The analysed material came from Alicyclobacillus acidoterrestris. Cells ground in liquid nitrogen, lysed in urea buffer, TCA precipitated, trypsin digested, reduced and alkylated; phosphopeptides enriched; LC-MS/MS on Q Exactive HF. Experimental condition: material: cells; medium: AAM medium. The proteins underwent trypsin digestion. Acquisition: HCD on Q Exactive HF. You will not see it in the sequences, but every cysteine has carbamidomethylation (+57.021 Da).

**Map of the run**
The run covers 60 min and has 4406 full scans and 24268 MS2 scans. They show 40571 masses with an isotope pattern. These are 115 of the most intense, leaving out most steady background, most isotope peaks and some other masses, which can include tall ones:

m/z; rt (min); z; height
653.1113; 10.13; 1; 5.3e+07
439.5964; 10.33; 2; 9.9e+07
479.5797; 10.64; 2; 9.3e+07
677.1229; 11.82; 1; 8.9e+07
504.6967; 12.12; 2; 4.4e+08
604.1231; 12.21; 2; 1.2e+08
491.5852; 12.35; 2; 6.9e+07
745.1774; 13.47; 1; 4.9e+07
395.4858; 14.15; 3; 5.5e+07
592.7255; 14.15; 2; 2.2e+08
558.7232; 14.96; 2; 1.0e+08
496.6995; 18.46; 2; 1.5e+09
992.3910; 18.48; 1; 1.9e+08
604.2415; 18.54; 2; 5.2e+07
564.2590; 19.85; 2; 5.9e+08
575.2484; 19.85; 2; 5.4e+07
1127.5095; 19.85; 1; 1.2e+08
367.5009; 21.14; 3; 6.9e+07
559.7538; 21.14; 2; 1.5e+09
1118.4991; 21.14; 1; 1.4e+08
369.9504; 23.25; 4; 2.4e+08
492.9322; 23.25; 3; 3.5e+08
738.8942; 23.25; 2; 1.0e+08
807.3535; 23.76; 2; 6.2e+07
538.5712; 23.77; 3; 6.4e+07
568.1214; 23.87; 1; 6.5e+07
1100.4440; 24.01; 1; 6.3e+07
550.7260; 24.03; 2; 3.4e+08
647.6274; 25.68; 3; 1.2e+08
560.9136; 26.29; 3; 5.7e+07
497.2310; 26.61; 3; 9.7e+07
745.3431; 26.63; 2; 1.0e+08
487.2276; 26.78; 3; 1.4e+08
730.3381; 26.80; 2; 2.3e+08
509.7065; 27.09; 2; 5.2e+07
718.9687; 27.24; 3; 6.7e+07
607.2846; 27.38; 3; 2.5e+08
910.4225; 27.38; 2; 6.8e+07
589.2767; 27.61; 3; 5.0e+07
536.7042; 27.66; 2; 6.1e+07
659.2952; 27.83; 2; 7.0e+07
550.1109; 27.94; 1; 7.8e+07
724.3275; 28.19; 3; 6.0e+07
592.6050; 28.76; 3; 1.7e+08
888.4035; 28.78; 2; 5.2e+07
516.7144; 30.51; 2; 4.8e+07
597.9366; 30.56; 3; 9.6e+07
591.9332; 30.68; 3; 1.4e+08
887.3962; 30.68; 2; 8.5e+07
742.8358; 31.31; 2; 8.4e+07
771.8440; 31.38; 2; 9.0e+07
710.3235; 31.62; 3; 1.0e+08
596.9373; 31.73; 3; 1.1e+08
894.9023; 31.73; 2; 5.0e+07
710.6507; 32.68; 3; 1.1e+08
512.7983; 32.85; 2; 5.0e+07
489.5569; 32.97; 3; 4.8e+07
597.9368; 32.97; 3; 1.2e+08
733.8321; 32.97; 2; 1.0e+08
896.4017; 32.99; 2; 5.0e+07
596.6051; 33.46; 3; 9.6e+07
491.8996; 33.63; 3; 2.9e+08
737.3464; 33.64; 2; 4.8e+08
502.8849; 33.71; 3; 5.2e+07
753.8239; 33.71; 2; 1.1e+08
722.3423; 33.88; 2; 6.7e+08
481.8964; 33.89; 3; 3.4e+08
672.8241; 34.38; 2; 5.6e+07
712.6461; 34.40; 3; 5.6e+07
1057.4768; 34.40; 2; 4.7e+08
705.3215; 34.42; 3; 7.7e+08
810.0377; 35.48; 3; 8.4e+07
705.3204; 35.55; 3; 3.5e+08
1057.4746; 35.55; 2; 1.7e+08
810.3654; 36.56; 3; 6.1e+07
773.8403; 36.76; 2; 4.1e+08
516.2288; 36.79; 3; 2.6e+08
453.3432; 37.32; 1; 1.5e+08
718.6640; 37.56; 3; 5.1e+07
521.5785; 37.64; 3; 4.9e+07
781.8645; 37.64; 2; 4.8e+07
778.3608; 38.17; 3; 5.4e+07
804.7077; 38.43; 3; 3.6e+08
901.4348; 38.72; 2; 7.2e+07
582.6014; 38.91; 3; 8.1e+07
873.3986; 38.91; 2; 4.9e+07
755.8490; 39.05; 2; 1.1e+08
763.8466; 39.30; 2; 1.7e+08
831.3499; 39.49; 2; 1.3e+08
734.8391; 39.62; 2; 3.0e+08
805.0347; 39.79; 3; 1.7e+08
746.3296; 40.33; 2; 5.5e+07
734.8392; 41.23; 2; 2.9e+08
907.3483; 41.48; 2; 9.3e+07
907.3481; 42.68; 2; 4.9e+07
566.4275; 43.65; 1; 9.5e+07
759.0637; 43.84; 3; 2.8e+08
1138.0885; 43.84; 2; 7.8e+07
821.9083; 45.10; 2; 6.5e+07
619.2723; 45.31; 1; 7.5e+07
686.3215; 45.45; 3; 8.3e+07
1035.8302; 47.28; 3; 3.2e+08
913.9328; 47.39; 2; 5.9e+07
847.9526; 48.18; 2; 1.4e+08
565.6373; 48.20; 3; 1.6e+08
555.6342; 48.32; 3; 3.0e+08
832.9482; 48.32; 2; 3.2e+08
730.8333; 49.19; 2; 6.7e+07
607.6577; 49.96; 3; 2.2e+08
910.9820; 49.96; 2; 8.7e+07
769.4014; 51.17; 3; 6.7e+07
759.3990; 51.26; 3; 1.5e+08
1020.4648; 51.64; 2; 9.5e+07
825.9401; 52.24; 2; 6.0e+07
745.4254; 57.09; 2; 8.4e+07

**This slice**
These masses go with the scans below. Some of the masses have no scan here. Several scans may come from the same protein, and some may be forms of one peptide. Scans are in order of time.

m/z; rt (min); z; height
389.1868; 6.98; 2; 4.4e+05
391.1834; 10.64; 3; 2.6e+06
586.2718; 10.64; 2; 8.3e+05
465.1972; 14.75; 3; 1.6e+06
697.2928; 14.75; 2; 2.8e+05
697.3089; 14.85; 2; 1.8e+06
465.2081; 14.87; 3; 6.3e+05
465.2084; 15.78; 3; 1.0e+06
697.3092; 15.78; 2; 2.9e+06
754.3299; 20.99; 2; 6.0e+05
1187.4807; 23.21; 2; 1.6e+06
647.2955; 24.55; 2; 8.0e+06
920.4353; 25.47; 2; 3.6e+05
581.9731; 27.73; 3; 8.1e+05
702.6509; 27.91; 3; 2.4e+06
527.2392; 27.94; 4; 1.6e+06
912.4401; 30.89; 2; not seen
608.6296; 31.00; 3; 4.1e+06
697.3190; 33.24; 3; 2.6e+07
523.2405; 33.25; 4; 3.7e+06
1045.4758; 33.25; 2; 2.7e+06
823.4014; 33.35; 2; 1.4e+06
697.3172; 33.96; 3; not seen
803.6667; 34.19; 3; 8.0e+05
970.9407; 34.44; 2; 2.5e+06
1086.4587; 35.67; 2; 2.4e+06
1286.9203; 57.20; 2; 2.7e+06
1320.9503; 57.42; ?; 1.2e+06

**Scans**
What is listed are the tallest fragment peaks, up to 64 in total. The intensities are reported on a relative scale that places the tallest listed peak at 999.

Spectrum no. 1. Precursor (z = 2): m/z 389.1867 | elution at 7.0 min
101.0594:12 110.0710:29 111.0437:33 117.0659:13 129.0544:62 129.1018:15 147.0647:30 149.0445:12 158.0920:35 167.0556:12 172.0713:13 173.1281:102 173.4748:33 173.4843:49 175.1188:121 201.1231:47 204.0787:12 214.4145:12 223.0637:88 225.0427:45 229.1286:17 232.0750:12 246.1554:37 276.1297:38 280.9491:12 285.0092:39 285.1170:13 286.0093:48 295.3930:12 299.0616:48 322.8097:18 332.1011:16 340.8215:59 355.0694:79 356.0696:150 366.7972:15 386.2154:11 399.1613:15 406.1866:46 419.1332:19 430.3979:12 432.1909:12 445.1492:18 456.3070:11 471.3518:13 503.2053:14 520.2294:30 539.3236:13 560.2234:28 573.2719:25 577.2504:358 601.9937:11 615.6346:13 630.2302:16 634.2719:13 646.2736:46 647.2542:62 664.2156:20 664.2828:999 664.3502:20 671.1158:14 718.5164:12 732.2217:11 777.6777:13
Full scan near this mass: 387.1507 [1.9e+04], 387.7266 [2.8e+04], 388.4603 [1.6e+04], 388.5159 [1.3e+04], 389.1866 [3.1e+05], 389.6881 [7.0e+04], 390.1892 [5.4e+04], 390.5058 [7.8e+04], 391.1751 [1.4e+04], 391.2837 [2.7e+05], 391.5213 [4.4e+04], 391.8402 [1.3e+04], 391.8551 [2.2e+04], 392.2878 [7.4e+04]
Peak identities:
175.1188: y1 +R
246.1554: y2 +A
406.1866: y3 +C
520.2294: y4 +N
577.2504: y5 +G
664.2828: y6 +S
201.1231: b2 +IS
158.0920: y1-NH3
229.1286: y2-NH3
503.2053: y4-NH3
560.2234: y5-NH3
646.2736: y6-H2O
647.2542: y6-NH3
173.1281: a2
172.0713: int GN
204.0787: int CA-CO
232.0750: int CA
332.1011: int GNC
419.1332: int SGNC
Putative peptide: ISGNCAR
Confidence: 98%
Source protein: Small ribosomal subunit protein bS18 (rpsR, T0D9G3)

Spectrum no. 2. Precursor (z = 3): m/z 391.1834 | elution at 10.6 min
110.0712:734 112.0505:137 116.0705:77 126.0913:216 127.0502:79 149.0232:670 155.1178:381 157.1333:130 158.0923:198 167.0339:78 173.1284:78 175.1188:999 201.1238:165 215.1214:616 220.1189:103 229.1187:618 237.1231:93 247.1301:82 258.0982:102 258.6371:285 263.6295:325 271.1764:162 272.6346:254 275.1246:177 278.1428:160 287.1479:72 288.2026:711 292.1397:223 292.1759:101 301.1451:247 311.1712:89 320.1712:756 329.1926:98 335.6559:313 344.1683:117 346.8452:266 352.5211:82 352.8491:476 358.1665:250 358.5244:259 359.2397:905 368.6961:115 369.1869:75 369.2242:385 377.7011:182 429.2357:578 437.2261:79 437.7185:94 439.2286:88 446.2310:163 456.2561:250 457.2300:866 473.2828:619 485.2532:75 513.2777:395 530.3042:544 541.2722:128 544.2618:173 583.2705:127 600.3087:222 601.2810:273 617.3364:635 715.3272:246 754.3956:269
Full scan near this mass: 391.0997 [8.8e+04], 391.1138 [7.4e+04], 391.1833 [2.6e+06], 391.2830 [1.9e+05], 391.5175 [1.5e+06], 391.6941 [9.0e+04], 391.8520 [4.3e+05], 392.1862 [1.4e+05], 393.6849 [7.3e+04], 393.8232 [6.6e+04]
Peak identities:
175.1188: y1 +R
288.2026: y2 +I
359.2397: y3 +A
473.2828: y4 +N
530.3042: y5 +G
617.3364: y6 +S
754.3956: y7 +H
377.7011: y7 2+
446.2310: y8 2+ +H
158.0923: y1-NH3
271.1764: y2-NH3
456.2561: y4-NH3
513.2777: y5-NH3
600.3087: y6-NH3
368.6961: y7-H2O 2+
369.1869: y7-NH3 2+
437.2261: y8-H2O 2+
437.7185: y8-NH3 2+
320.1712: b3-H3PO4
457.2300: b4-H3PO4
229.1187: b4-H3PO4 2+
544.2618: b5-H3PO4
272.6346: b5-H3PO4 2+
601.2810: b6-H3PO4
301.1451: b6-H3PO4 2+
715.3272: b7-H3PO4
358.1665: b7-H3PO4 2+
358.5244: prec-H3PO4 3+
247.1301: int HH-CO
275.1246: int HH
110.0712: Imm-H
Putative peptide: S[+79.9663]LHHSGNAIR
Confidence: 99%
Source protein: GTP 3',8-cyclase (moaA, T0BPP6)

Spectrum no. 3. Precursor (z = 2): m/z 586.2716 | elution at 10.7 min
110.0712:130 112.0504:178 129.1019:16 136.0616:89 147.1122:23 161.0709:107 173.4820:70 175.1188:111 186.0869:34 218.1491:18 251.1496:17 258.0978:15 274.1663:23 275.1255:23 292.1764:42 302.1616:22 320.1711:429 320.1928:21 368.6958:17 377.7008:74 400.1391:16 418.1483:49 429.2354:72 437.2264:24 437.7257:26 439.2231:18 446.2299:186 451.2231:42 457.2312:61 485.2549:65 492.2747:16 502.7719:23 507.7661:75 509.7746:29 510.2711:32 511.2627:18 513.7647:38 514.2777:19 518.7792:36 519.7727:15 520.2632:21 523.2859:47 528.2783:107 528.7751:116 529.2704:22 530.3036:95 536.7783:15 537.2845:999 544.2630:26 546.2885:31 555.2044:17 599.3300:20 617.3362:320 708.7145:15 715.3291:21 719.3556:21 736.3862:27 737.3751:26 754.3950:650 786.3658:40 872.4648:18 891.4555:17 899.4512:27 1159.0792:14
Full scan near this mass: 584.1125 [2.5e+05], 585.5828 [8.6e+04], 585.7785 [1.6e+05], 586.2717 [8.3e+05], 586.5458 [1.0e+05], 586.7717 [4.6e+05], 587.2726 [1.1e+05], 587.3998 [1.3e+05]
Same neutral mass as scan 2, in a different charge state and at about the same time. Recurring here: scan 2's y1, y5, y6, y7, y7 2+ and y8 2+.
Peak identities:
175.1188: y1 +R
530.3036: y5
617.3362: y6 +S
754.3950: y7 +H
377.7008: y7 2+
891.4555: y8 +H
446.2299: y8 2+
502.7719: y9 2+ +L
418.1483: b3 +S[+79.9663]LH
555.2044: b4 +H
599.3300: y6-H2O
736.3862: y7-H2O
737.3751: y7-NH3
368.6958: y7-H2O 2+
437.2264: y8-H2O 2+
320.1711: b3-H3PO4
400.1391: b3-H2O
457.2312: b4-H3PO4
544.2630: b5-H3PO4
715.3291: b7-H3PO4
786.3658: b8-H3PO4
899.4512: b9-H3PO4
537.2845: prec-H3PO4 2+
186.0869: int NA
251.1496: int LH
275.1255: int HH
110.0712: Imm-H
437.7257: y8-H2O 2+ iso1
Putative peptide: S[+79.9663]LHHSGNAIR
Confidence: 99%
Source protein: GTP 3',8-cyclase (moaA, T0BPP6)

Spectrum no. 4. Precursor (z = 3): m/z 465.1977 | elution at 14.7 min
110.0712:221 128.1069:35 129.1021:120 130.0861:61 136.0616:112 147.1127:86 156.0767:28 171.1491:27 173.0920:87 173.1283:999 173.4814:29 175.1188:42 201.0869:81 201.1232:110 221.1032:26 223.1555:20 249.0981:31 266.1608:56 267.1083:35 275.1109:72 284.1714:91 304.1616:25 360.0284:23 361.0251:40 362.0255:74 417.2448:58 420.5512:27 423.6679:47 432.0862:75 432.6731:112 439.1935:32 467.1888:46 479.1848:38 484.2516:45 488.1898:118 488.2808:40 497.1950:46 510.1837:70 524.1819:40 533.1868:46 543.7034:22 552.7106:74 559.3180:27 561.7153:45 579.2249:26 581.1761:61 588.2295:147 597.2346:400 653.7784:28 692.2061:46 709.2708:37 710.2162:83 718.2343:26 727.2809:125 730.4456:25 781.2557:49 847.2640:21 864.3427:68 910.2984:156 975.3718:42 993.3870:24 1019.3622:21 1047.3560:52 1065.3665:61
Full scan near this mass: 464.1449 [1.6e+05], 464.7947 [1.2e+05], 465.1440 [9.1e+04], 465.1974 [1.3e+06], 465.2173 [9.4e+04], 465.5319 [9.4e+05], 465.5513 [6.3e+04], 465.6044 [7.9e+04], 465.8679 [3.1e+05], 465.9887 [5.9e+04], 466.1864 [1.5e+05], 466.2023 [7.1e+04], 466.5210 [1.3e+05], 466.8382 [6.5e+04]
Peak identities:
147.1127: y1 +K
284.1714: y2 +H
484.2516: y4 +AE
727.2809: y5 +Y[+79.9663]
864.3427: y6 +H
432.6731: y6 2+
993.3870: y7 +E
497.1950: y7 2+
561.7153: y8 2+ +E
597.2346: y9 2+ +A
653.7784: y10 2+ +L
201.1232: b2 +SL
129.1021: y1-H2O
130.0861: y1-NH3
266.1608: y2-H2O
709.2708: y5-H2O
423.6679: y6-H2O 2+
975.3718: y7-H2O
488.1898: y7-H2O 2+
552.7106: y8-H2O 2+
588.2295: y9-H2O 2+
173.1283: a2
173.0920: int AE-CO
201.0869: int AE
249.0981: int EH-H2O
267.1083: int EH
467.1888: int AEEH
581.1761: int EHY[+79.9663]A
110.0712: Imm-H
Putative peptide: SLAEEHY[+79.9663]AEHK
Confidence: 99%
Source protein: Nucleoside diphosphate kinase (ndk, A0A9E6ZJF5)

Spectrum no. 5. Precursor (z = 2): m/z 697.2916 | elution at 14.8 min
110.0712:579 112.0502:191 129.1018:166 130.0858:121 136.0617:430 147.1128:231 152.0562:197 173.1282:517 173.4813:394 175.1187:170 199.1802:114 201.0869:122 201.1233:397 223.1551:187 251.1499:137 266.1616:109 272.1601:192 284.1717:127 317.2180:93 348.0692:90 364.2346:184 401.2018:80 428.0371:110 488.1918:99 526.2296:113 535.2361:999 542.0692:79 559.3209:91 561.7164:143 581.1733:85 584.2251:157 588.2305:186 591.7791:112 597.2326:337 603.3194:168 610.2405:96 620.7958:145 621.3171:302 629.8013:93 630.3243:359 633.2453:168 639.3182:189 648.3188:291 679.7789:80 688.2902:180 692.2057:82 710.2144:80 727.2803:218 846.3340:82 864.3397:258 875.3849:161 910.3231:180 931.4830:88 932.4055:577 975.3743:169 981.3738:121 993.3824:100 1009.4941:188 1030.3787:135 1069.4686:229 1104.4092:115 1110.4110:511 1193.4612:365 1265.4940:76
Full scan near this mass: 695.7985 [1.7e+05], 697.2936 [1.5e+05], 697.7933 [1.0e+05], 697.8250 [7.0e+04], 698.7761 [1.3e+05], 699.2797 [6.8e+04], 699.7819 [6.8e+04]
Same neutral mass as scan 4, at another charge and at about the same time. Recurring here: scan 4's b2, y1, y2, y5, y6, y7, y8 2+ and y9 2+.
Peak identities:
147.1128: y1 +K
284.1717: y2 +H
727.2803: y5 +Y[+79.9663]AE
864.3397: y6 +H
993.3824: y7 +E
561.7164: y8 2+ +E
1193.4612: y9 +A
597.2326: y9 2+
201.1233: b2 +SL
272.1601: b3 +A
401.2018: b4 +E
981.3738: b8
1110.4110: b9 +E
129.1018: y1-H2O
130.0858: y1-NH3
266.1616: y2-H2O
846.3340: y6-H2O
975.3743: y7-H2O
488.1918: y7-H2O 2+
1104.4092: y8-H2O
588.2305: y9-H2O 2+
173.1282: a2
688.2902: prec-H2O 2+
201.0869: int AE
581.1733: int EHY[+79.9663]A
110.0712: Imm-H
Putative peptide: SLAEEHY[+79.9663]AEHK
Confidence: 99%
Source protein: Nucleoside diphosphate kinase (ndk, A0A9E6ZJF5)

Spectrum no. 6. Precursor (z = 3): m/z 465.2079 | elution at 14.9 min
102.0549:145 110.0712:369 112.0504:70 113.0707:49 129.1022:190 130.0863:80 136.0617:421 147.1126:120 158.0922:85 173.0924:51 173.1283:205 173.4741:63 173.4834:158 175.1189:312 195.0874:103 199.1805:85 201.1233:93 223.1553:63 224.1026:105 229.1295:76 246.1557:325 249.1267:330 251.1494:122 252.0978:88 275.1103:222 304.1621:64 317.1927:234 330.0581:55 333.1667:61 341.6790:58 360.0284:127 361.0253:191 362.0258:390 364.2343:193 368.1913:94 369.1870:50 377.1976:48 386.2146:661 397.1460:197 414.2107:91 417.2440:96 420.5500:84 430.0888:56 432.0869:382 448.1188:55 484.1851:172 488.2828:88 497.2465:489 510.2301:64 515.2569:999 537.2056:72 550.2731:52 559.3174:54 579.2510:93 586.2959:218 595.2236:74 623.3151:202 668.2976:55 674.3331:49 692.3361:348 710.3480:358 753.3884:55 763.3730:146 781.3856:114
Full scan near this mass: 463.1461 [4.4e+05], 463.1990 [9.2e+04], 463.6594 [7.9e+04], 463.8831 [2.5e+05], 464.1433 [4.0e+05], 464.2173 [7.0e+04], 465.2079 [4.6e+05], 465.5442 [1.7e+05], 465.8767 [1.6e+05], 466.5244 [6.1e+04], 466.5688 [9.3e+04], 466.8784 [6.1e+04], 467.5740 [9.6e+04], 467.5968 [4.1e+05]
Peak identities:
175.1189: y1 +R
246.1557: y2 +A
317.1927: y3 +A
364.2343: b3 +IIH
623.3151: b6 +GSD
710.3480: b7 +S
781.3856: b8 +A
158.0922: y1-NH3
229.1295: y2-NH3
386.2146: y4-H3PO4
515.2569: y5-H3PO4
595.2236: y5-H2O
586.2959: y6-H3PO4
692.3361: b7-H2O
763.3730: b8-H2O
199.1805: a2
753.3884: a8
195.0874: int HG
223.1553: int IH-CO
251.1494: int IH
397.1460: int HGSD
102.0549: Imm-E
110.0712: Imm-H
Putative peptide: IIHGSDSAES[+79.9663]AAR
Confidence: 99%
Source protein: Nucleoside diphosphate kinase (ndk, A0A9E6ZJF5)

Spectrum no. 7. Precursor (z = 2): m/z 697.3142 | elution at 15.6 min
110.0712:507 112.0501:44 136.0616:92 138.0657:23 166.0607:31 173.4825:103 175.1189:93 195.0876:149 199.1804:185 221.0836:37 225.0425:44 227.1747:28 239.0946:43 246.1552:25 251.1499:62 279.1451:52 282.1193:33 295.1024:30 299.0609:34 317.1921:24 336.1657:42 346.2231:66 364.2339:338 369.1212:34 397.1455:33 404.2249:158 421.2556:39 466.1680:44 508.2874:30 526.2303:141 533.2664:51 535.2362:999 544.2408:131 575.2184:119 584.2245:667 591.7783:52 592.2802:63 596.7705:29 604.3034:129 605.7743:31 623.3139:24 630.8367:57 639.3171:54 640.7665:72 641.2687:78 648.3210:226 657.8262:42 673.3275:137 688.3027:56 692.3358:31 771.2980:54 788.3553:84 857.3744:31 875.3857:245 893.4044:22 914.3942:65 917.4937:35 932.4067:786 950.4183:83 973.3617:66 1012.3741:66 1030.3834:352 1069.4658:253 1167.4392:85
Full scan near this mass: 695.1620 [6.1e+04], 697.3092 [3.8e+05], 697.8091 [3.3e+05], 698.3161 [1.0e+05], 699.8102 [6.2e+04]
Same neutral mass as scan 6, at another charge. A modification may sit on another residue here, which would move the fragments between the two sites. The peaks in common include that scan's b3, b6, y1, y2 and y3.
Peak identities:
175.1189: y1 +R
246.1552: y2 +A
317.1921: y3 +A
404.2249: y4 +S
533.2664: y5 +E
604.3034: y6 +A
771.2980: y7 +S[+79.9663]
973.3617: y9 +SD
1030.3834: y10 +G
1167.4392: y11 +H
584.2245: y11 2+
640.7665: y12 2+ +I
227.1747: b2 +II
364.2339: b3 +H
421.2556: b4 +G
508.2874: b5 +S
623.3139: b6 +D
673.3275: y7-H3PO4
788.3553: y8-H3PO4
875.3857: y9-H3PO4
932.4067: y10-H3PO4
1012.3741: y10-H2O
1069.4658: y11-H3PO4
535.2362: y11-H3PO4 2+
575.2184: y11-H2O 2+
591.7783: y12-H3PO4 2+
346.2231: b3-H2O
692.3358: b7-H3PO4
199.1804: a2
648.3210: prec-H3PO4 2+
688.3027: prec-H2O 2+
195.0876: int HG
251.1499: int IH
282.1193: int HGS
397.1455: int HGSD
110.0712: Imm-H
592.2802: y12-H3PO4 2+ iso1
641.2687: y12 2+ iso1
Putative peptide: IIHGSDS[+79.9663]AESAAR
Confidence: 99%
Source protein: Nucleoside diphosphate kinase (ndk, A0A9E6ZJF5)

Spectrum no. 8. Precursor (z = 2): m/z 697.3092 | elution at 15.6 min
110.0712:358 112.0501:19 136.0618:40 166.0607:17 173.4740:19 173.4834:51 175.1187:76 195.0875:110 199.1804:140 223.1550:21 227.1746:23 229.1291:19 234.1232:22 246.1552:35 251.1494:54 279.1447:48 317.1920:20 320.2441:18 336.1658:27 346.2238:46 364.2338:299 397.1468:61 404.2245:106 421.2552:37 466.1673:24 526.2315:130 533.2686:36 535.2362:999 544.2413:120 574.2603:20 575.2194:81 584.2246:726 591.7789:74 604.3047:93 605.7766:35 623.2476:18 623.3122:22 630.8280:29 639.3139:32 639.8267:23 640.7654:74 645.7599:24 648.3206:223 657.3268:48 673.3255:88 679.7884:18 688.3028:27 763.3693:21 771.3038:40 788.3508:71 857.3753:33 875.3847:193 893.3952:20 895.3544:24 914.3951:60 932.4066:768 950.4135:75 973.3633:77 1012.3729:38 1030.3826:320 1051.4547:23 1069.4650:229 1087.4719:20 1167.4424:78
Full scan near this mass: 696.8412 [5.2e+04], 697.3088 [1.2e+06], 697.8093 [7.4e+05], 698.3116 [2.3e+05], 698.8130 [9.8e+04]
Same neutral mass as scan 6, in a different charge state. A modification may sit on another residue here, which would move the fragments between the two sites. The peaks in common include scan 6's b3, b6, y1, y2 and y3.
Peak identities:
175.1187: y1 +R
246.1552: y2 +A
317.1920: y3 +A
404.2245: y4 +S
533.2686: y5 +E
604.3047: y6 +A
771.3038: y7 +S[+79.9663]
973.3633: y9 +SD
1030.3826: y10 +G
1167.4424: y11 +H
584.2246: y11 2+
640.7654: y12 2+ +I
227.1746: b2 +II
364.2338: b3 +H
421.2552: b4 +G
623.3122: b6 +SD
229.1291: y2-NH3
673.3255: y7-H3PO4
788.3508: y8-H3PO4
875.3847: y9-H3PO4
932.4066: y10-H3PO4
1012.3729: y10-H2O
1069.4650: y11-H3PO4
535.2362: y11-H3PO4 2+
575.2194: y11-H2O 2+
591.7789: y12-H3PO4 2+
346.2238: b3-H2O
763.3693: b8-H3PO4
199.1804: a2
648.3206: prec-H3PO4 2+
688.3028: prec-H2O 2+
195.0875: int HG
223.1550: int IH-CO
251.1494: int IH
397.1468: int HGSD
110.0712: Imm-H
Putative peptide: IIHGSDS[+79.9663]AESAAR
Confidence: 99%
Source protein: Nucleoside diphosphate kinase (ndk, A0A9E6ZJF5)

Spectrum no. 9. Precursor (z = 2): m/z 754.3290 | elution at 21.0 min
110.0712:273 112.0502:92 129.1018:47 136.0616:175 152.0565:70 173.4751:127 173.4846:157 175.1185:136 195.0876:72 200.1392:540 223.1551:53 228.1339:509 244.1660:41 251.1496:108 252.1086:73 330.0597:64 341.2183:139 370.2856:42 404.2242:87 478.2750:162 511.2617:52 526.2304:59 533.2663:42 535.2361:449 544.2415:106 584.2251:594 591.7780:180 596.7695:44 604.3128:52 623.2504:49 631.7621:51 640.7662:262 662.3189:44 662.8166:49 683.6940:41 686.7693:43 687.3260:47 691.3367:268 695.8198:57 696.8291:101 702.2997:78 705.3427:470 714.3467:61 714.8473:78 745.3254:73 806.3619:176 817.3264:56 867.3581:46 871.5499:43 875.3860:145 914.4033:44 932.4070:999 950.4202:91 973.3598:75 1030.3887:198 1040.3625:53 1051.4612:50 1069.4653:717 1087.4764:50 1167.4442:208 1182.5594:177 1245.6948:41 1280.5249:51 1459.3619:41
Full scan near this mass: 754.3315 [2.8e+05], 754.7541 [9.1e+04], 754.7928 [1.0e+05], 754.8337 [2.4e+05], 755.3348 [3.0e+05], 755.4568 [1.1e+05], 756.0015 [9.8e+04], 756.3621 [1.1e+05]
Compared with scan 7, the neutral mass is about 114.03 Da heavier. Recurring here: scan 7's y4, y5, y6, y9, y10, y11, y11 2+ and y12 2+. Moved by the same mass: that scan's b3 to 478.2750 (b4 here).
Peak identities:
175.1185: y1 +R
404.2242: y4 +SAA
533.2663: y5 +E
604.3128: y6 +A
691.3367: y7 +S
806.3619: y8 +D
973.3598: y9 +S[+79.9663]
1030.3887: y10 +G
1167.4442: y11 +H
584.2251: y11 2+
1280.5249: y12 +I
640.7662: y12 2+
228.1339: b2 +NI
341.2183: b3 +I
478.2750: b4 +H
702.2997: b6 +GS[+79.9663]
817.3264: b7 +D
631.7621: b12 2+
875.3860: y9-H3PO4
932.4070: y10-H3PO4
1069.4653: y11-H3PO4
535.2361: y11-H3PO4 2+
1182.5594: y12-H3PO4
591.7780: y12-H3PO4 2+
623.2504: b12-NH3 2+
200.1392: a2
705.3427: prec-H3PO4 2+
745.3254: prec-H2O 2+
195.0876: int HG
223.1551: int IH-CO
251.1496: int IH
110.0712: Imm-H
Putative peptide: NIIHGS[+79.9663]DSAESAAR
Confidence: 99%
Source protein: Nucleoside diphosphate kinase (ndk, A0A9E6ZJF5)

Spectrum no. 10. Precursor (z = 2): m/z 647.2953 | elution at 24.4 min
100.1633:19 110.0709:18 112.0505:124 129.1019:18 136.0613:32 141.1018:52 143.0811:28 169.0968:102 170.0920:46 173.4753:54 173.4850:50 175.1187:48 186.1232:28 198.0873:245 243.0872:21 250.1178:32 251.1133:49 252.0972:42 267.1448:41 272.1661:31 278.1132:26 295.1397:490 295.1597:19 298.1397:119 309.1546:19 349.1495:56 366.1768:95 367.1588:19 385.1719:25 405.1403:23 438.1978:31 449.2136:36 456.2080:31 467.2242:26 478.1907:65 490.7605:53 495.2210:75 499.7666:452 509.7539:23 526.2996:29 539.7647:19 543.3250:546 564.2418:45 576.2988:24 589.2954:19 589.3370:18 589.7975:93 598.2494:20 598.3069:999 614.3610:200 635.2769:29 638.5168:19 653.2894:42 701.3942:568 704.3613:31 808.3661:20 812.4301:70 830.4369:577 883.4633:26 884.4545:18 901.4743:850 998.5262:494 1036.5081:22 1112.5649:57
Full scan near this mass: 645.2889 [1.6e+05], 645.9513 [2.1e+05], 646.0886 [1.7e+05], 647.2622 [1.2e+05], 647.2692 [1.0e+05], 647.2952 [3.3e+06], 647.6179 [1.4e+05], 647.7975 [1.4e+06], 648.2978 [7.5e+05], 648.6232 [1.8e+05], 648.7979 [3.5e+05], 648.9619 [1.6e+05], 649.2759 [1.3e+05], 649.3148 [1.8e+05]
Peak identities:
175.1187: y1 +R
543.3250: y5
614.3610: y6 +A
701.3942: y7 +S
830.4369: y8 +E
901.4743: y9 +A
998.5262: y10 +P
499.7666: y10 2+
1112.5649: y11 +N
526.2996: y5-NH3
812.4301: y8-H2O
883.4633: y9-H2O
884.4545: y9-NH3
490.7605: y10-H2O 2+
198.0873: b2-H3PO4
295.1397: b3-H3PO4
366.1768: b4-H3PO4
495.2210: b5-H3PO4
653.2894: b7-H3PO4
598.3069: prec-H3PO4 2+
141.1018: int PA-CO
169.0968: int PA
298.1397: int PAE
385.1719: int PAES
456.2080: int PAESA
Putative peptide: T[+79.9663]NPAESAPGTIR
Confidence: 99%
Source protein: Nucleoside diphosphate kinase (ndk, A0A9E6ZJF5)

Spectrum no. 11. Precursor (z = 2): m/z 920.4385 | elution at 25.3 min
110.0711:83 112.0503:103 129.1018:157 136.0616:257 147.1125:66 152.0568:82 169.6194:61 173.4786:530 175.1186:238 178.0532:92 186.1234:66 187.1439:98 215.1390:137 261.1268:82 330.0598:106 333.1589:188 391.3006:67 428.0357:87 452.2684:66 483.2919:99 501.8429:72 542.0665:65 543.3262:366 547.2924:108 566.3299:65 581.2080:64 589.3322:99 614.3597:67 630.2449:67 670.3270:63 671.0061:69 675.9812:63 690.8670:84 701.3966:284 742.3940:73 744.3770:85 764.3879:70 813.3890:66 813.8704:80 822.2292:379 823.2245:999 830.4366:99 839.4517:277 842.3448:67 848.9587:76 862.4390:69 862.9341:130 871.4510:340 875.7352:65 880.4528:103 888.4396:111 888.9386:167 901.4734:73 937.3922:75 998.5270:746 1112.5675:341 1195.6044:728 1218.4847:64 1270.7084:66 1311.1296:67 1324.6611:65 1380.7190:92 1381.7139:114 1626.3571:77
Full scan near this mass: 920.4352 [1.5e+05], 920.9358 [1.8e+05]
Relative to scan 10, this peptide measures about 546.29 Da heavier. The peaks in common include that scan's y1, y5, y6, y7, y8, y9, y10 and y11.
Peak identities:
175.1186: y1 +R
543.3262: y5
614.3597: y6 +A
701.3966: y7 +S
830.4366: y8 +E
901.4734: y9 +A
998.5270: y10 +P
1112.5675: y11 +N
215.1390: b2 +TL
547.2924: b5 +M[+15.9949]GK
842.3448: b7 +T[+79.9663]N
1195.6044: y12-H3PO4
1380.7190: y14-H3PO4
690.8670: y14-H3PO4 2+
764.3879: y15-H3PO4 2+
483.2919: b5-CH4SO
744.3770: b7-H3PO4
187.1439: a2
871.4510: prec-H3PO4 2+
888.4396: prec-CH4SO 2+
186.1234: int GK
261.1268: int LM[+15.9949]
333.1589: int M[+15.9949]GK
888.9386: prec-CH4SO 2+ iso1
1381.7139: y14-H3PO4 iso1
Putative peptide: TLM[+15.9949]GKT[+79.9663]NPAESAPGTIR
Confidence: 99%
Source protein: Nucleoside diphosphate kinase (ndk, A0A9E6ZJF5)

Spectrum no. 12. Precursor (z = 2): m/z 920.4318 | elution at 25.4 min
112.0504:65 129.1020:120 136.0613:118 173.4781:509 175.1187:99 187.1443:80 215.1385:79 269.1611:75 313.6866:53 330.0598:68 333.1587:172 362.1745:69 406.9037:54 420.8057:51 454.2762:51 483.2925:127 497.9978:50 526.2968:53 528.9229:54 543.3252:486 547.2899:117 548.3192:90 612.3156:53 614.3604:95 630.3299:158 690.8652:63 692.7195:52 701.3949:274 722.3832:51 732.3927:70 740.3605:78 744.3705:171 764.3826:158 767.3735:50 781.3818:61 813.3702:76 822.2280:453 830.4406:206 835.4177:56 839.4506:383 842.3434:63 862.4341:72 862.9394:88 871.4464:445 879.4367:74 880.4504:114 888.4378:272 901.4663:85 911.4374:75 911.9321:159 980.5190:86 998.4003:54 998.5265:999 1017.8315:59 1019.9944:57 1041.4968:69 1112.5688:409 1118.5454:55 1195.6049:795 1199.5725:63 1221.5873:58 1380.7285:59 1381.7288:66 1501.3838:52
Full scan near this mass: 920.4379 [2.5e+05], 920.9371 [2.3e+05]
The same precursor as scan 11 and at about the same time. The peaks in common include that scan's y1, y5, y6, y7, y8, y9, y10 and y11.
Peak identities:
175.1187: y1 +R
543.3252: y5
614.3604: y6 +A
701.3949: y7 +S
830.4406: y8 +E
901.4663: y9 +A
998.5265: y10 +P
1112.5688: y11 +N
813.3702: y15 2+
215.1385: b2 +TL
362.1745: b3 +M[+15.9949]
547.2899: b5 +GK
842.3434: b7 +T[+79.9663]N
526.2968: y5-NH3
980.5190: y10-H2O
1195.6049: y12-H3PO4
1380.7285: y14-H3PO4
690.8652: y14-H3PO4 2+
764.3826: y15-H3PO4 2+
483.2925: b5-CH4SO
630.3299: b6-H3PO4
744.3705: b7-H3PO4
1041.4968: b10-H3PO4
1199.5725: b12-H3PO4
187.1443: a2
871.4464: prec-H3PO4 2+
888.4378: prec-CH4SO 2+
911.4374: prec-H2O 2+
333.1587: int M[+15.9949]GK
911.9321: prec-H2O 2+ iso1
1381.7288: y14-H3PO4 iso1
Putative peptide: TLM[+15.9949]GKT[+79.9663]NPAESAPGTIR
Confidence: 90%
Source protein: Nucleoside diphosphate kinase (ndk, A0A9E6ZJF5)

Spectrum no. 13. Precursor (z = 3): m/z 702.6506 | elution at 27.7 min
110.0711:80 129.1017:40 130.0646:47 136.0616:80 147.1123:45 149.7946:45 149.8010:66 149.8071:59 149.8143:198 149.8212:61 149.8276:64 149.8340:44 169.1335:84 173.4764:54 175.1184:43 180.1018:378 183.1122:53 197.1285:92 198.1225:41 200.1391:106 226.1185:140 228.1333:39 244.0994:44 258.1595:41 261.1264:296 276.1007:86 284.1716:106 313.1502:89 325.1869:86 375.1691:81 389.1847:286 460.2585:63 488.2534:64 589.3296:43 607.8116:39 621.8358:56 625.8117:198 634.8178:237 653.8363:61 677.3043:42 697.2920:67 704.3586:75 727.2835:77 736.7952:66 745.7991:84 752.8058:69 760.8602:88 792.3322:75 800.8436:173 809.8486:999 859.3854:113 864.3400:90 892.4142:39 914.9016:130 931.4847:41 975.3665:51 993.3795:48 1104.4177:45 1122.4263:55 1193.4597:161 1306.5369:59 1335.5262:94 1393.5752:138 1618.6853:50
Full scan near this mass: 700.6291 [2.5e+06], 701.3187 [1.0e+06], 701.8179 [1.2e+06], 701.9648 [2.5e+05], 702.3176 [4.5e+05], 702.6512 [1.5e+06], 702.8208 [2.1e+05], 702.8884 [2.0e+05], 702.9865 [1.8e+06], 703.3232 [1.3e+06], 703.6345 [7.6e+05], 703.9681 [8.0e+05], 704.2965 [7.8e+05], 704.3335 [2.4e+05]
Compared with scan 4, the neutral mass is about 712.36 Da heavier. Shared peaks include that scan's y1, y2, y5, y6 and y7.
Peak identities:
147.1123: y1 +K
284.1716: y2 +H
727.2835: y5 +Y[+79.9663]AE
864.3400: y6 +H
993.3795: y7 +E
1122.4263: y8 +E
1193.4597: y9 +A
1306.5369: y10 +L
1393.5752: y11 +S
697.2920: y11 2+
1618.6853: y13 +PQ
809.8486: y13 2+
859.3854: y14 2+ +V
261.1264: b2 +LM[+15.9949]
389.1847: b3 +Q
488.2534: b4 +V
129.1017: y1-H2O
975.3665: y7-H2O
1104.4177: y8-H2O
752.8058: y12-NH3 2+
800.8436: y13-H2O 2+
914.9016: y15-NH3 2+
197.1285: b2-CH4SO
325.1869: b3-CH4SO
460.2585: a4
198.1225: int PQ-CO
200.1391: int QV-CO
226.1185: int PQ
228.1333: int QV
276.1007: int M[+15.9949]Q
313.1502: int PQS
375.1691: int M[+15.9949]QV
110.0711: Imm-H
Putative peptide: LM[+15.9949]QVPQSLAEEHY[+79.9663]AEHK
Confidence: 99%
Source protein: Nucleoside diphosphate kinase (ndk, A0A9E6ZJF5)

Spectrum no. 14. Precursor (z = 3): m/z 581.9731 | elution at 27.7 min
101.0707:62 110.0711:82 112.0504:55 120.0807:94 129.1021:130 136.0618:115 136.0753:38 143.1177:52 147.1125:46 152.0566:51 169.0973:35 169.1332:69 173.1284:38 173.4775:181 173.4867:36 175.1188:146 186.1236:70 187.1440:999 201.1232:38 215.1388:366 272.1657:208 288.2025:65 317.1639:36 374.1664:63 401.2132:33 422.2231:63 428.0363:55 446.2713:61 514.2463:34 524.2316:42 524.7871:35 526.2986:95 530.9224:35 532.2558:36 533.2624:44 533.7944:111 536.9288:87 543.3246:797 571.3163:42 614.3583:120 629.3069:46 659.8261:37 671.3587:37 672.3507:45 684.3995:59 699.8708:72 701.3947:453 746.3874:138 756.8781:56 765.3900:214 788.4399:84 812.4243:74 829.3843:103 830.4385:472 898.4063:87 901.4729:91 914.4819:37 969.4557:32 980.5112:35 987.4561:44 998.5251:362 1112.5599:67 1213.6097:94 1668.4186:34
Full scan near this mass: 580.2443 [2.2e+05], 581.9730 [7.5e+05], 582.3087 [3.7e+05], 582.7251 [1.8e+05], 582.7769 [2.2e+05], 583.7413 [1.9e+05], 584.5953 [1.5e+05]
Compared with scan 12, the neutral mass is about 95.95 Da lighter. The peaks in common include that scan's y1, y5, y6, y7, y8, y9, y10 and y11. Shifted by that mass, divided by the ion's charge: scan 12's b7 to 746.3874, y15 2+ to 765.3900.
Peak identities:
175.1188: y1 +R
288.2025: y2 +I
446.2713: y4 +GT
543.3246: y5 +P
272.1657: y5 2+
614.3583: y6 +A
701.3947: y7 +S
830.4385: y8 +E
901.4729: y9 +A
998.5251: y10 +P
1112.5599: y11 +N
1213.6097: y12 +T
671.3587: y13 2+ +K
699.8708: y14 2+ +G
765.3900: y15 2+ +M
215.1388: b2 +TL
746.3874: b7
422.2231: b8 2+ +P
914.4819: b9 +A
186.1236: y3-H2O 2+
526.2986: y5-NH3
812.4243: y8-H2O
980.5112: y10-H2O
756.8781: y15-NH3 2+
187.1440: a2
169.0973: int PA
317.1639: int MGK
401.2132: int GKTN
Putative peptide: TLMGKTNPAESAPGTIR
Confidence: 99%
Source protein: Nucleoside diphosphate kinase (ndk, A0A9E6ZJF5)

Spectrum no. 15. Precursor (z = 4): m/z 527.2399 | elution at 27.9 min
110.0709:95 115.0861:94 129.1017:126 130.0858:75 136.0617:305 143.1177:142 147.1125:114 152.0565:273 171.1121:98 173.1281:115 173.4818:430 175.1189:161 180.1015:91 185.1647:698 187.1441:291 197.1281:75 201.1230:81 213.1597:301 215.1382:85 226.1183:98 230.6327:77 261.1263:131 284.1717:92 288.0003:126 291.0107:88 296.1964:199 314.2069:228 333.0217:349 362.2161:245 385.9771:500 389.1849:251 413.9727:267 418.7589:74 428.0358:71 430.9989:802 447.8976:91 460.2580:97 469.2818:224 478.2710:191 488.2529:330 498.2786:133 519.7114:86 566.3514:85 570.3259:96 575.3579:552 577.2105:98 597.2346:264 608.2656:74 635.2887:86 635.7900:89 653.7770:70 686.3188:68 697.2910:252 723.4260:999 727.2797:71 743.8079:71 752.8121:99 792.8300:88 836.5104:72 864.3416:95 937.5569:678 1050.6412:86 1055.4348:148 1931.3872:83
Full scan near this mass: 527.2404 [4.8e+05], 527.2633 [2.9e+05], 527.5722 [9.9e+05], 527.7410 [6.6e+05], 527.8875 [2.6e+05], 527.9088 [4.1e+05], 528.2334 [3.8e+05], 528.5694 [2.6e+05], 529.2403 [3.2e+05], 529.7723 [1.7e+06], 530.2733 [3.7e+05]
The same neutral mass as scan 13, in a different charge state and at about the same time. The peaks in common include scan 13's b2, b3, b4, y1, y2, y5, y6 and y11 2+.
Peak identities:
147.1125: y1 +K
284.1717: y2 +H
727.2797: y5 +Y[+79.9663]AE
864.3416: y6 +H
597.2346: y9 2+ +AEE
653.7770: y10 2+ +L
697.2910: y11 2+ +S
261.1263: b2 +LM[+15.9949]
389.1849: b3 +Q
488.2529: b4 +V
129.1017: y1-H2O
130.0858: y1-NH3
752.8121: y12-NH3 2+
197.1281: b2-CH4SO
460.2580: a4
110.0709: Imm-H
Putative peptide: LM[+15.9949]QVPQSLAEEHY[+79.9663]AEHK
Confidence: 99%
Source protein: Nucleoside diphosphate kinase (ndk, A0A9E6ZJF5)

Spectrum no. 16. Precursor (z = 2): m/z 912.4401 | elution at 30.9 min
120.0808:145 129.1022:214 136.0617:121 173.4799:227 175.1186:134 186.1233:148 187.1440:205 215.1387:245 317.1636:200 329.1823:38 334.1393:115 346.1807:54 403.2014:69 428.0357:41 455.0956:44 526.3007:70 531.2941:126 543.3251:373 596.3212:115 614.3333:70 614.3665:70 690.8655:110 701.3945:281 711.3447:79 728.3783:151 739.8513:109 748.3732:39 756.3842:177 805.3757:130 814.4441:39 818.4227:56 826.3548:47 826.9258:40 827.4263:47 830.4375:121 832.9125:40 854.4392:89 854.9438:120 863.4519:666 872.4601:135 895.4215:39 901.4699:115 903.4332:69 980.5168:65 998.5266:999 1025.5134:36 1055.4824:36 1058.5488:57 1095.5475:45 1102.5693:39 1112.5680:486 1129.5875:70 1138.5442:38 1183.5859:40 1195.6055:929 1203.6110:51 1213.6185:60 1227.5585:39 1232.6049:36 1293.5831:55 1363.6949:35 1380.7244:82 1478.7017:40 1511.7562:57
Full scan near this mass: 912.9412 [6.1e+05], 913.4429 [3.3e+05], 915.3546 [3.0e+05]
Relative to scan 12, this peptide measures about 15.98 Da lighter. The peaks in common include scan 12's y1, y5, y6, y7, y8, y9, y10 and y11. Shifted by that mass, divided by the ion's charge: that scan's b5 to 531.2941, b7 to 826.3548, y15 2+ to 805.3757.
Peak identities:
175.1186: y1 +R
543.3251: y5
614.3665: y6 +A
701.3945: y7 +S
830.4375: y8 +E
901.4699: y9 +A
998.5266: y10 +P
1112.5680: y11 +N
1293.5831: y12 +T[+79.9663]
711.3447: y13 2+ +K
1478.7017: y14 +G
739.8513: y14 2+
805.3757: y15 2+ +M
215.1387: b2 +TL
346.1807: b3 +M
403.2014: b4 +G
531.2941: b5 +K
826.3548: b7 +T[+79.9663]N
526.3007: y5-NH3
980.5168: y10-H2O
1095.5475: y11-NH3
1195.6055: y12-H3PO4
1380.7244: y14-H3PO4
690.8655: y14-H3PO4 2+
1511.7562: y15-H3PO4
756.3842: y15-H3PO4 2+
614.3333: b6-H3PO4
728.3783: b7-H3PO4
1025.5134: b10-H3PO4
1183.5859: b12-H3PO4
187.1440: a2
863.4519: prec-H3PO4 2+
903.4332: prec-H2O 2+
186.1233: int GK
317.1636: int MGK
Putative peptide: TLMGKT[+79.9663]NPAESAPGTIR
Confidence: 99%
Source protein: Nucleoside diphosphate kinase (ndk, A0A9E6ZJF5)

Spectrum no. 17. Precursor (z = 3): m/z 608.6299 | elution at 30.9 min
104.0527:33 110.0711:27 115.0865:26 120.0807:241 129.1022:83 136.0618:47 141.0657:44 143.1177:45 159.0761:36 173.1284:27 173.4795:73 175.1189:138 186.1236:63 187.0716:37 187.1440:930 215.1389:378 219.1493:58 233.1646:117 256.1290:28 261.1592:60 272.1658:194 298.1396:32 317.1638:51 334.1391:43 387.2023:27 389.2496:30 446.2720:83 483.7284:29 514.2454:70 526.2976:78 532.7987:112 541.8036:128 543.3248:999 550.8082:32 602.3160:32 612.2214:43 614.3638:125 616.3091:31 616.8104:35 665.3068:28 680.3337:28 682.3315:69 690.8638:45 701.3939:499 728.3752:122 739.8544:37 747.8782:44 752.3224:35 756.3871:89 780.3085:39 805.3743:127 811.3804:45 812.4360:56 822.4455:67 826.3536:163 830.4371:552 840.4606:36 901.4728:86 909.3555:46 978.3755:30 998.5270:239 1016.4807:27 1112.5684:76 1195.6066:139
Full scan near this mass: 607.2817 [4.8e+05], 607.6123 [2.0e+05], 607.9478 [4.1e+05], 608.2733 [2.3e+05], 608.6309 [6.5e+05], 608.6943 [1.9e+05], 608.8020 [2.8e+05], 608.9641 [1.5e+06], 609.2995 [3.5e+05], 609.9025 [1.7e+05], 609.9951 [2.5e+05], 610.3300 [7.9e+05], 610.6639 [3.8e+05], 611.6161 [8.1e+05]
The same neutral mass as scan 16, at another charge and at about the same time. The peaks in common include that scan's y6, y7, y8, y9, y10, y11, y14 2+ and y15 2+.
Peak identities:
175.1189: y1 +R
389.2496: y3 +TI
446.2720: y4 +G
543.3248: y5 +P
272.1658: y5 2+
614.3638: y6 +A
701.3939: y7 +S
830.4371: y8 +E
901.4728: y9 +A
998.5270: y10 +P
1112.5684: y11 +N
739.8544: y14 2+ +GKT[+79.9663]
805.3743: y15 2+ +M
215.1389: b2 +TL
826.3536: b7
186.1236: y3-H2O 2+
526.2976: y5-NH3
1195.6066: y12-H3PO4
690.8638: y14-H3PO4 2+
756.3871: y15-H3PO4 2+
728.3752: b7-H3PO4
187.1440: a2
141.0657: int SA-H2O
159.0761: int SA
256.1290: int SAP
298.1396: int PAE
317.1638: int MGK
104.0527: Imm-M
Putative peptide: TLMGKT[+79.9663]NPAESAPGTIR
Confidence: 99%
Source protein: Nucleoside diphosphate kinase (ndk, A0A9E6ZJF5)

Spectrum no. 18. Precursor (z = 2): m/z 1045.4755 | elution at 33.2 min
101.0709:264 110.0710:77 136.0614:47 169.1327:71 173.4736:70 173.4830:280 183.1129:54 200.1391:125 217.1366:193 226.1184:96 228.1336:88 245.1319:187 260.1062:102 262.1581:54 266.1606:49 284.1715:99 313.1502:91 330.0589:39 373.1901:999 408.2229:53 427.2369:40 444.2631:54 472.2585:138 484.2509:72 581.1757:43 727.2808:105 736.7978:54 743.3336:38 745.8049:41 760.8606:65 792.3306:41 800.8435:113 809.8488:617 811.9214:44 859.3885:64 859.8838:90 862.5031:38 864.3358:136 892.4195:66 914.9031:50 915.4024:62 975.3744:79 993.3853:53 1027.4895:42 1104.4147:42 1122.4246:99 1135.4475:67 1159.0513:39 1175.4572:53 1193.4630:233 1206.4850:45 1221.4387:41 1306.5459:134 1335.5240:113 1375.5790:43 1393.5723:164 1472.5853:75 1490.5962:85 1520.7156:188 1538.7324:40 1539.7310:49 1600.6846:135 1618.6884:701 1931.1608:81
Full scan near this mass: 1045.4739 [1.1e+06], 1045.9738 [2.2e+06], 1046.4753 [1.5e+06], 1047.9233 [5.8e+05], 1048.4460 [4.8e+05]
Compared with scan 13, the neutral mass is about 15.99 Da lighter. Shared peaks include scan 13's y7, y8, y9, y10, y11, y13, y13 2+ and y14 2+. Shifted by that mass: scan 13's b2 to 245.1319, b3 to 373.1901, b4 to 472.2585.
Peak identities:
284.1715: y2 +HK
484.2509: y4 +AE
727.2808: y5 +Y[+79.9663]
864.3358: y6 +H
993.3853: y7 +E
1122.4246: y8 +E
1193.4630: y9 +A
1306.5459: y10 +L
1393.5723: y11 +S
1618.6884: y13 +PQ
809.8488: y13 2+
859.3885: y14 2+ +V
245.1319: b2 +LM
373.1901: b3 +Q
472.2585: b4 +V
266.1606: y2-H2O
975.3744: y7-H2O
1104.4147: y8-H2O
1175.4572: y9-H2O
1375.5790: y11-H2O
1600.6846: y13-H2O
800.8435: y13-H2O 2+
914.9031: y15-NH3 2+
217.1366: a2
444.2631: a4
200.1391: int QV-CO
226.1184: int PQ
228.1336: int QV
260.1062: int MQ
313.1502: int PQS
581.1757: int EHY[+79.9663]A
101.0709: Imm-Q
110.0710: Imm-H
859.8838: y14 2+ iso1
915.4024: y15-NH3 2+ iso1
Putative peptide: LMQVPQSLAEEHY[+79.9663]AEHK
Confidence: 99%
Source protein: Nucleoside diphosphate kinase (ndk, A0A9E6ZJF5)

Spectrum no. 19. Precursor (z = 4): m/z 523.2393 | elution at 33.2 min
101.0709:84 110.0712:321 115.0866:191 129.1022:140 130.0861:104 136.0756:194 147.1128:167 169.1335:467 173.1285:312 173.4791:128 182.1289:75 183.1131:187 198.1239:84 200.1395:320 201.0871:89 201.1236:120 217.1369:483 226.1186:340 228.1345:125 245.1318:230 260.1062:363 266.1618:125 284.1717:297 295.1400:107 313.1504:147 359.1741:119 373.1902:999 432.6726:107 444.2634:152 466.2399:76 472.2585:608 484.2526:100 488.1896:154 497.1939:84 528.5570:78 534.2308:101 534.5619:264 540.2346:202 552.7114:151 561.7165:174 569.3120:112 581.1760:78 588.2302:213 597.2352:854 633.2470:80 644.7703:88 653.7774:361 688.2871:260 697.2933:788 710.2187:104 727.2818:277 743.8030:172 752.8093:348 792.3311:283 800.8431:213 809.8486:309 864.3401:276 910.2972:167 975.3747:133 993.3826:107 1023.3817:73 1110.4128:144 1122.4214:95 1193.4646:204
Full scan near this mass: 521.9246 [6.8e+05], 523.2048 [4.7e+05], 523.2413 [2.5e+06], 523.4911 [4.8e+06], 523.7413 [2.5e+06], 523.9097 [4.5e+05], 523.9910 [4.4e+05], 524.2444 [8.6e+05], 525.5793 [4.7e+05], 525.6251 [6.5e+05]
The same neutral mass as scan 18, in a different charge state and at about the same time. Recurring here: scan 18's y2, y4, y5, y6, y7, y8, y9 and y13 2+.
Peak identities:
147.1128: y1 +K
284.1717: y2 +H
484.2526: y4 +AE
727.2818: y5 +Y[+79.9663]
864.3401: y6 +H
432.6726: y6 2+
993.3826: y7 +E
497.1939: y7 2+
1122.4214: y8 +E
561.7165: y8 2+
1193.4646: y9 +A
597.2352: y9 2+
653.7774: y10 2+ +L
697.2933: y11 2+ +S
809.8486: y13 2+ +PQ
540.2346: y13 3+
245.1318: b2 +LM
373.1902: b3 +Q
472.2585: b4 +V
569.3120: b5 +P
129.1022: y1-H2O
130.0861: y1-NH3
266.1618: y2-H2O
466.2399: y4-H2O
975.3747: y7-H2O
488.1896: y7-H2O 2+
552.7114: y8-H2O 2+
588.2302: y9-H2O 2+
644.7703: y10-H2O 2+
688.2871: y11-H2O 2+
752.8093: y12-NH3 2+
800.8431: y13-H2O 2+
217.1369: a2
444.2634: a4
173.1285: int SL-CO
183.1131: int SL-H2O
198.1239: int PQ-CO
200.1395: int QV-CO
201.0871: int AE
201.1236: int SL
226.1186: int PQ
228.1345: int QV
260.1062: int MQ
295.1400: int PQS-H2O
313.1504: int PQS
359.1741: int MQV
581.1760: int EHY[+79.9663]A
101.0709: Imm-Q
110.0712: Imm-H
136.0756: Imm-Y
Putative peptide: LMQVPQSLAEEHY[+79.9663]AEHK
Confidence: 99%
Source protein: Nucleoside diphosphate kinase (ndk, A0A9E6ZJF5)

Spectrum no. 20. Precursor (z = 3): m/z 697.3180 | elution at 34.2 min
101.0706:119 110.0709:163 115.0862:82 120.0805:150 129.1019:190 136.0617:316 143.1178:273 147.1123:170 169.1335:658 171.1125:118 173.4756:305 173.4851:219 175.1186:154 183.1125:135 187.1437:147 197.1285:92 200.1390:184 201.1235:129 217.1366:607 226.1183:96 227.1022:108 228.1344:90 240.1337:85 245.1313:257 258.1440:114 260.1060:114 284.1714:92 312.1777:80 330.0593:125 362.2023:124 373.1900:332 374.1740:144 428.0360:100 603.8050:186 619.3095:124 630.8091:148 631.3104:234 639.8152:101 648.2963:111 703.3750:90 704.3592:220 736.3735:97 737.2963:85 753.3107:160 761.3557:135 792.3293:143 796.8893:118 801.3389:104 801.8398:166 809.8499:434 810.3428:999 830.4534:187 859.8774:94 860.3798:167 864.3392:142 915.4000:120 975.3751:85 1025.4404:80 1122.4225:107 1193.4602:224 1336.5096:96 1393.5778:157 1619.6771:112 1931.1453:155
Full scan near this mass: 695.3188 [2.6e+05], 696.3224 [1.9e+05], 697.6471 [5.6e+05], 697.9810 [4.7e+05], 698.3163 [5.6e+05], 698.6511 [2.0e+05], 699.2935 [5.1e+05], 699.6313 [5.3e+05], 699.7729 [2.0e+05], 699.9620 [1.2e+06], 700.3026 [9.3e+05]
The same neutral mass as scan 19, in a different charge state. The peaks in common include that scan's b2, b3, y1, y2, y6, y8, y9 and y13 2+.
Peak identities:
147.1123: y1 +K
284.1714: y2 +H
864.3392: y6
1122.4225: y8 +EE
1193.4602: y9 +A
1393.5778: y11 +SL
809.8499: y13 2+ +PQ
245.1313: b2 +LM
373.1900: b3 +Q
129.1019: y1-H2O
975.3751: y7-H2O
801.3389: y13-NH3 2+
217.1366: a2
101.0706: Imm-Q
110.0709: Imm-H
801.8398: y13-NH3 2+ iso1
Putative peptide: LMQVPQSLAEEHY[+79.9663]AEHK
Confidence: 99%
Source protein: Nucleoside diphosphate kinase (ndk, A0A9E6ZJF5)

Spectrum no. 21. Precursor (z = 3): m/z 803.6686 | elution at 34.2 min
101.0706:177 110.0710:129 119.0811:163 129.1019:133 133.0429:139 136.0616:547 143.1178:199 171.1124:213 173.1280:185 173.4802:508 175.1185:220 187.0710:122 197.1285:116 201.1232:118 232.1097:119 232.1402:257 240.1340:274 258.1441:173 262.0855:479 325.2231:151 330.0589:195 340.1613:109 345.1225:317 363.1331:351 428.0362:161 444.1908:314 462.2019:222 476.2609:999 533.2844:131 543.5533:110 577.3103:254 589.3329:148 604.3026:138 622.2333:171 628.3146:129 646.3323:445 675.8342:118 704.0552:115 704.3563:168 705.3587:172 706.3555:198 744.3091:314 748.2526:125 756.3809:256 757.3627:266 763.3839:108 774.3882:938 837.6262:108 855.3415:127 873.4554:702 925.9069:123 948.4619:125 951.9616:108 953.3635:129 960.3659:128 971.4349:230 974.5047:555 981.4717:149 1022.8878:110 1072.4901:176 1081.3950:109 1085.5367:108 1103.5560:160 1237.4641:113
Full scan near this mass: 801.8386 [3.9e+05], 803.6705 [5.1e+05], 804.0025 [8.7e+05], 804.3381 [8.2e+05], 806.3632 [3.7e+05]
Peak identities:
175.1185: y1 +R
232.1402: y2 +G
476.2609: y4 +PF
577.3103: y5 +T
744.3091: y6 +S[+79.9663]
971.4349: y8 +VQ
1072.4901: y9 +T
262.0855: b2 +TC
363.1331: b3 +T
462.2019: b4 +V
622.2333: b5 +C
1081.3950: b10
646.3323: y6-H3PO4
774.3882: y7-H3PO4
855.3415: y7-NH3
873.4554: y8-H3PO4
974.5047: y9-H3PO4
345.1225: b3-H2O
444.1908: b4-H2O
173.1280: int TV-CO
187.0710: int GE
201.1232: int TV
101.0706: Imm-Q
133.0429: Imm-C(cam)
Putative peptide: TCTVCN[+0.9840]GTGEQQTVQS[+79.9663]TPFGR
Confidence: 85%
Source protein: Chaperone protein DnaJ (dnaJ, T0C8U7)

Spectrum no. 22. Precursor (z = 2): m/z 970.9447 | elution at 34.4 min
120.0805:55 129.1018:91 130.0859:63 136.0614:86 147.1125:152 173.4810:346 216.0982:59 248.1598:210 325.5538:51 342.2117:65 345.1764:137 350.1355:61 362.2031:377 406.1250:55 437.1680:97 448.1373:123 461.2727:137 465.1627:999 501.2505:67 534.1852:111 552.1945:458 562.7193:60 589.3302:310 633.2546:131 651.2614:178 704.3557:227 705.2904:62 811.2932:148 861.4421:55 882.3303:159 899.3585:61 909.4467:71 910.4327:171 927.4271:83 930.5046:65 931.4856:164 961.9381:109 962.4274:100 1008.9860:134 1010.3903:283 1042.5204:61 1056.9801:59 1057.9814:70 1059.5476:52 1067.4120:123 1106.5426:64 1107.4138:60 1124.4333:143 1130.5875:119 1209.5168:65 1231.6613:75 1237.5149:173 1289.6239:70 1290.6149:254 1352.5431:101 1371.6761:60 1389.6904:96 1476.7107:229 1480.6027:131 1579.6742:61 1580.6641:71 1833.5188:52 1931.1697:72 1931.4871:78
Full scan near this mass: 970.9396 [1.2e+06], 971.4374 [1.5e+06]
Peak identities:
147.1125: y1 +K
248.1598: y2 +T
362.2031: y3 +N
461.2727: y4 +V
927.4271: y8
1480.6027: b12
1579.6742: b13 +V
129.1018: y1-H2O
130.0859: y1-NH3
345.1764: y3-NH3
961.9381: prec-H2O 2+
962.4274: prec-NH3 2+
1580.6641: b13 iso1
Putative peptide: YRVVEVTS[+79.9663]M[+15.9949]SMTVNTK
Confidence: 30%
Alternatives: YRVVEVT[+79.9663]SM[+15.9949]SMTVNTK, probability 25%
The fragments leave the site open.
Source protein: Metallophosphoesterase (K1I37_05650, T0C978), if the peptide is right

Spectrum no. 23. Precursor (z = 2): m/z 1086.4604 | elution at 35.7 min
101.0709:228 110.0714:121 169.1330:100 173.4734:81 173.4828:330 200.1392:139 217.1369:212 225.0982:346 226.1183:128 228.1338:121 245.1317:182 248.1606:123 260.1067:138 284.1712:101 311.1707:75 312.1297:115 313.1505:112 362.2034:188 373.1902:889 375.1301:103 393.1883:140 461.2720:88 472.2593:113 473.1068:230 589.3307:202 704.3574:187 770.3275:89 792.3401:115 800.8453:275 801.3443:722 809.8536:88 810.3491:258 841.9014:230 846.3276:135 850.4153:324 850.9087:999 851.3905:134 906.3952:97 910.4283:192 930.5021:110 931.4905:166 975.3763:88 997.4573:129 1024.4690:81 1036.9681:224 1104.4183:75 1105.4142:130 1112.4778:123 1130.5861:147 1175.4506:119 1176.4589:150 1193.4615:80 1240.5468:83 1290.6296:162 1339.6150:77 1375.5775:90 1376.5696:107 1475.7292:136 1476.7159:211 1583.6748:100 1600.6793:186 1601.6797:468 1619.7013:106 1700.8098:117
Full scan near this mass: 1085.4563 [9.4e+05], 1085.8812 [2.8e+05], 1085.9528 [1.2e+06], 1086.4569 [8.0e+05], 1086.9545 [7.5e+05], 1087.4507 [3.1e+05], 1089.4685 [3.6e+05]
Peak identities:
284.1712: y2 +HK
1193.4615: y9
245.1317: b2 +LM
373.1902: b3 +Q
472.2593: b4 +V
846.3276: y6-H2O
975.3763: y7-H2O
1104.4183: y8-H2O
1175.4506: y9-H2O
1375.5775: y11-H3PO4
1600.6793: y13-H3PO4
800.8453: y13-H3PO4 2+
217.1369: a2
101.0709: Imm-Q
110.0714: Imm-H
801.3443: y13-H3PO4 2+ iso1
1105.4142: y8-H2O iso1
1176.4589: y9-H2O iso1
1376.5696: y11-H3PO4 iso1
1601.6797: y13-H3PO4 iso1
Putative peptide: LMQVPQS[+79.9663]LAEEHY[+79.9663]AEHK isolated at M+2
Confidence: 90%
Source protein: Nucleoside diphosphate kinase (ndk, A0A9E6ZJF5)

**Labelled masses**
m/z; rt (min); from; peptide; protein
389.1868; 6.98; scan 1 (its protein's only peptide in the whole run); ISGNCAR; rpsR (rests on one peptide)
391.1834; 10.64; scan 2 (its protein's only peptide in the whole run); S[+79.9663]LHHSGNAIR; moaA (rests on one peptide)
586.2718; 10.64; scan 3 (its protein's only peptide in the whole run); S[+79.9663]LHHSGNAIR; moaA (rests on one peptide)
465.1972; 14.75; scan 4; SLAEEHY[+79.9663]AEHK; ndk
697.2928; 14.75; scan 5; SLAEEHY[+79.9663]AEHK; ndk
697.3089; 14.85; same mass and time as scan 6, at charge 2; IIHGSDSAES[+79.9663]AAR; ndk
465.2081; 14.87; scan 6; IIHGSDSAES[+79.9663]AAR; ndk
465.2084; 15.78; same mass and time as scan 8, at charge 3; IIHGSDS[+79.9663]AESAAR; ndk
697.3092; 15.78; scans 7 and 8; IIHGSDS[+79.9663]AESAAR; ndk
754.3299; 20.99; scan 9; NIIHGS[+79.9663]DSAESAAR; ndk
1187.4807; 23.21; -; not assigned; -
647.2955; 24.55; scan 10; T[+79.9663]NPAESAPGTIR; ndk
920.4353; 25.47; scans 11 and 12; TLM[+15.9949]GKT[+79.9663]NPAESAPGTIR; ndk
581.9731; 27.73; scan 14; TLMGKTNPAESAPGTIR; ndk
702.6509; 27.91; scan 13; LM[+15.9949]QVPQSLAEEHY[+79.9663]AEHK; ndk
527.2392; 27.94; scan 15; LM[+15.9949]QVPQSLAEEHY[+79.9663]AEHK; ndk
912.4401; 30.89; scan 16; TLMGKT[+79.9663]NPAESAPGTIR; ndk
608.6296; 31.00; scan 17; TLMGKT[+79.9663]NPAESAPGTIR; ndk
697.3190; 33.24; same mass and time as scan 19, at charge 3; LMQVPQSLAEEHY[+79.9663]AEHK; ndk
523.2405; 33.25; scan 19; LMQVPQSLAEEHY[+79.9663]AEHK; ndk
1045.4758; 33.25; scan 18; LMQVPQSLAEEHY[+79.9663]AEHK; ndk
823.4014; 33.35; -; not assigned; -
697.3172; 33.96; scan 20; LMQVPQSLAEEHY[+79.9663]AEHK; ndk
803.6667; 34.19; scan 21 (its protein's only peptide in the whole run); TCTVCN[+0.9840]GTGEQQTVQS[+79.9663]TPFGR; dnaJ (rests on one peptide)
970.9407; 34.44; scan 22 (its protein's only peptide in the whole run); YRVVEVTS[+79.9663]M[+15.9949]SMTVNTK (only a guess); Metallophosphoesterase (T0C978), if the peptide is right (rests on one peptide)
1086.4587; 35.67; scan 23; LMQVPQS[+79.9663]LAEEHY[+79.9663]AEHK isolated at M+2; ndk
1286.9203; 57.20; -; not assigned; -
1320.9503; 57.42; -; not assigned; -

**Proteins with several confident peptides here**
- Scans 4, 5, 6, 7, 8, 9, 10, 11, 12, 13, 14, 15, 16, 17, 18, 19, 20 and 23: 6 peptides of Nucleoside diphosphate kinase (ndk, A0A9E6ZJF5). These scans cover residues 31-47, 80-96 and 106-119 of its 141 residues.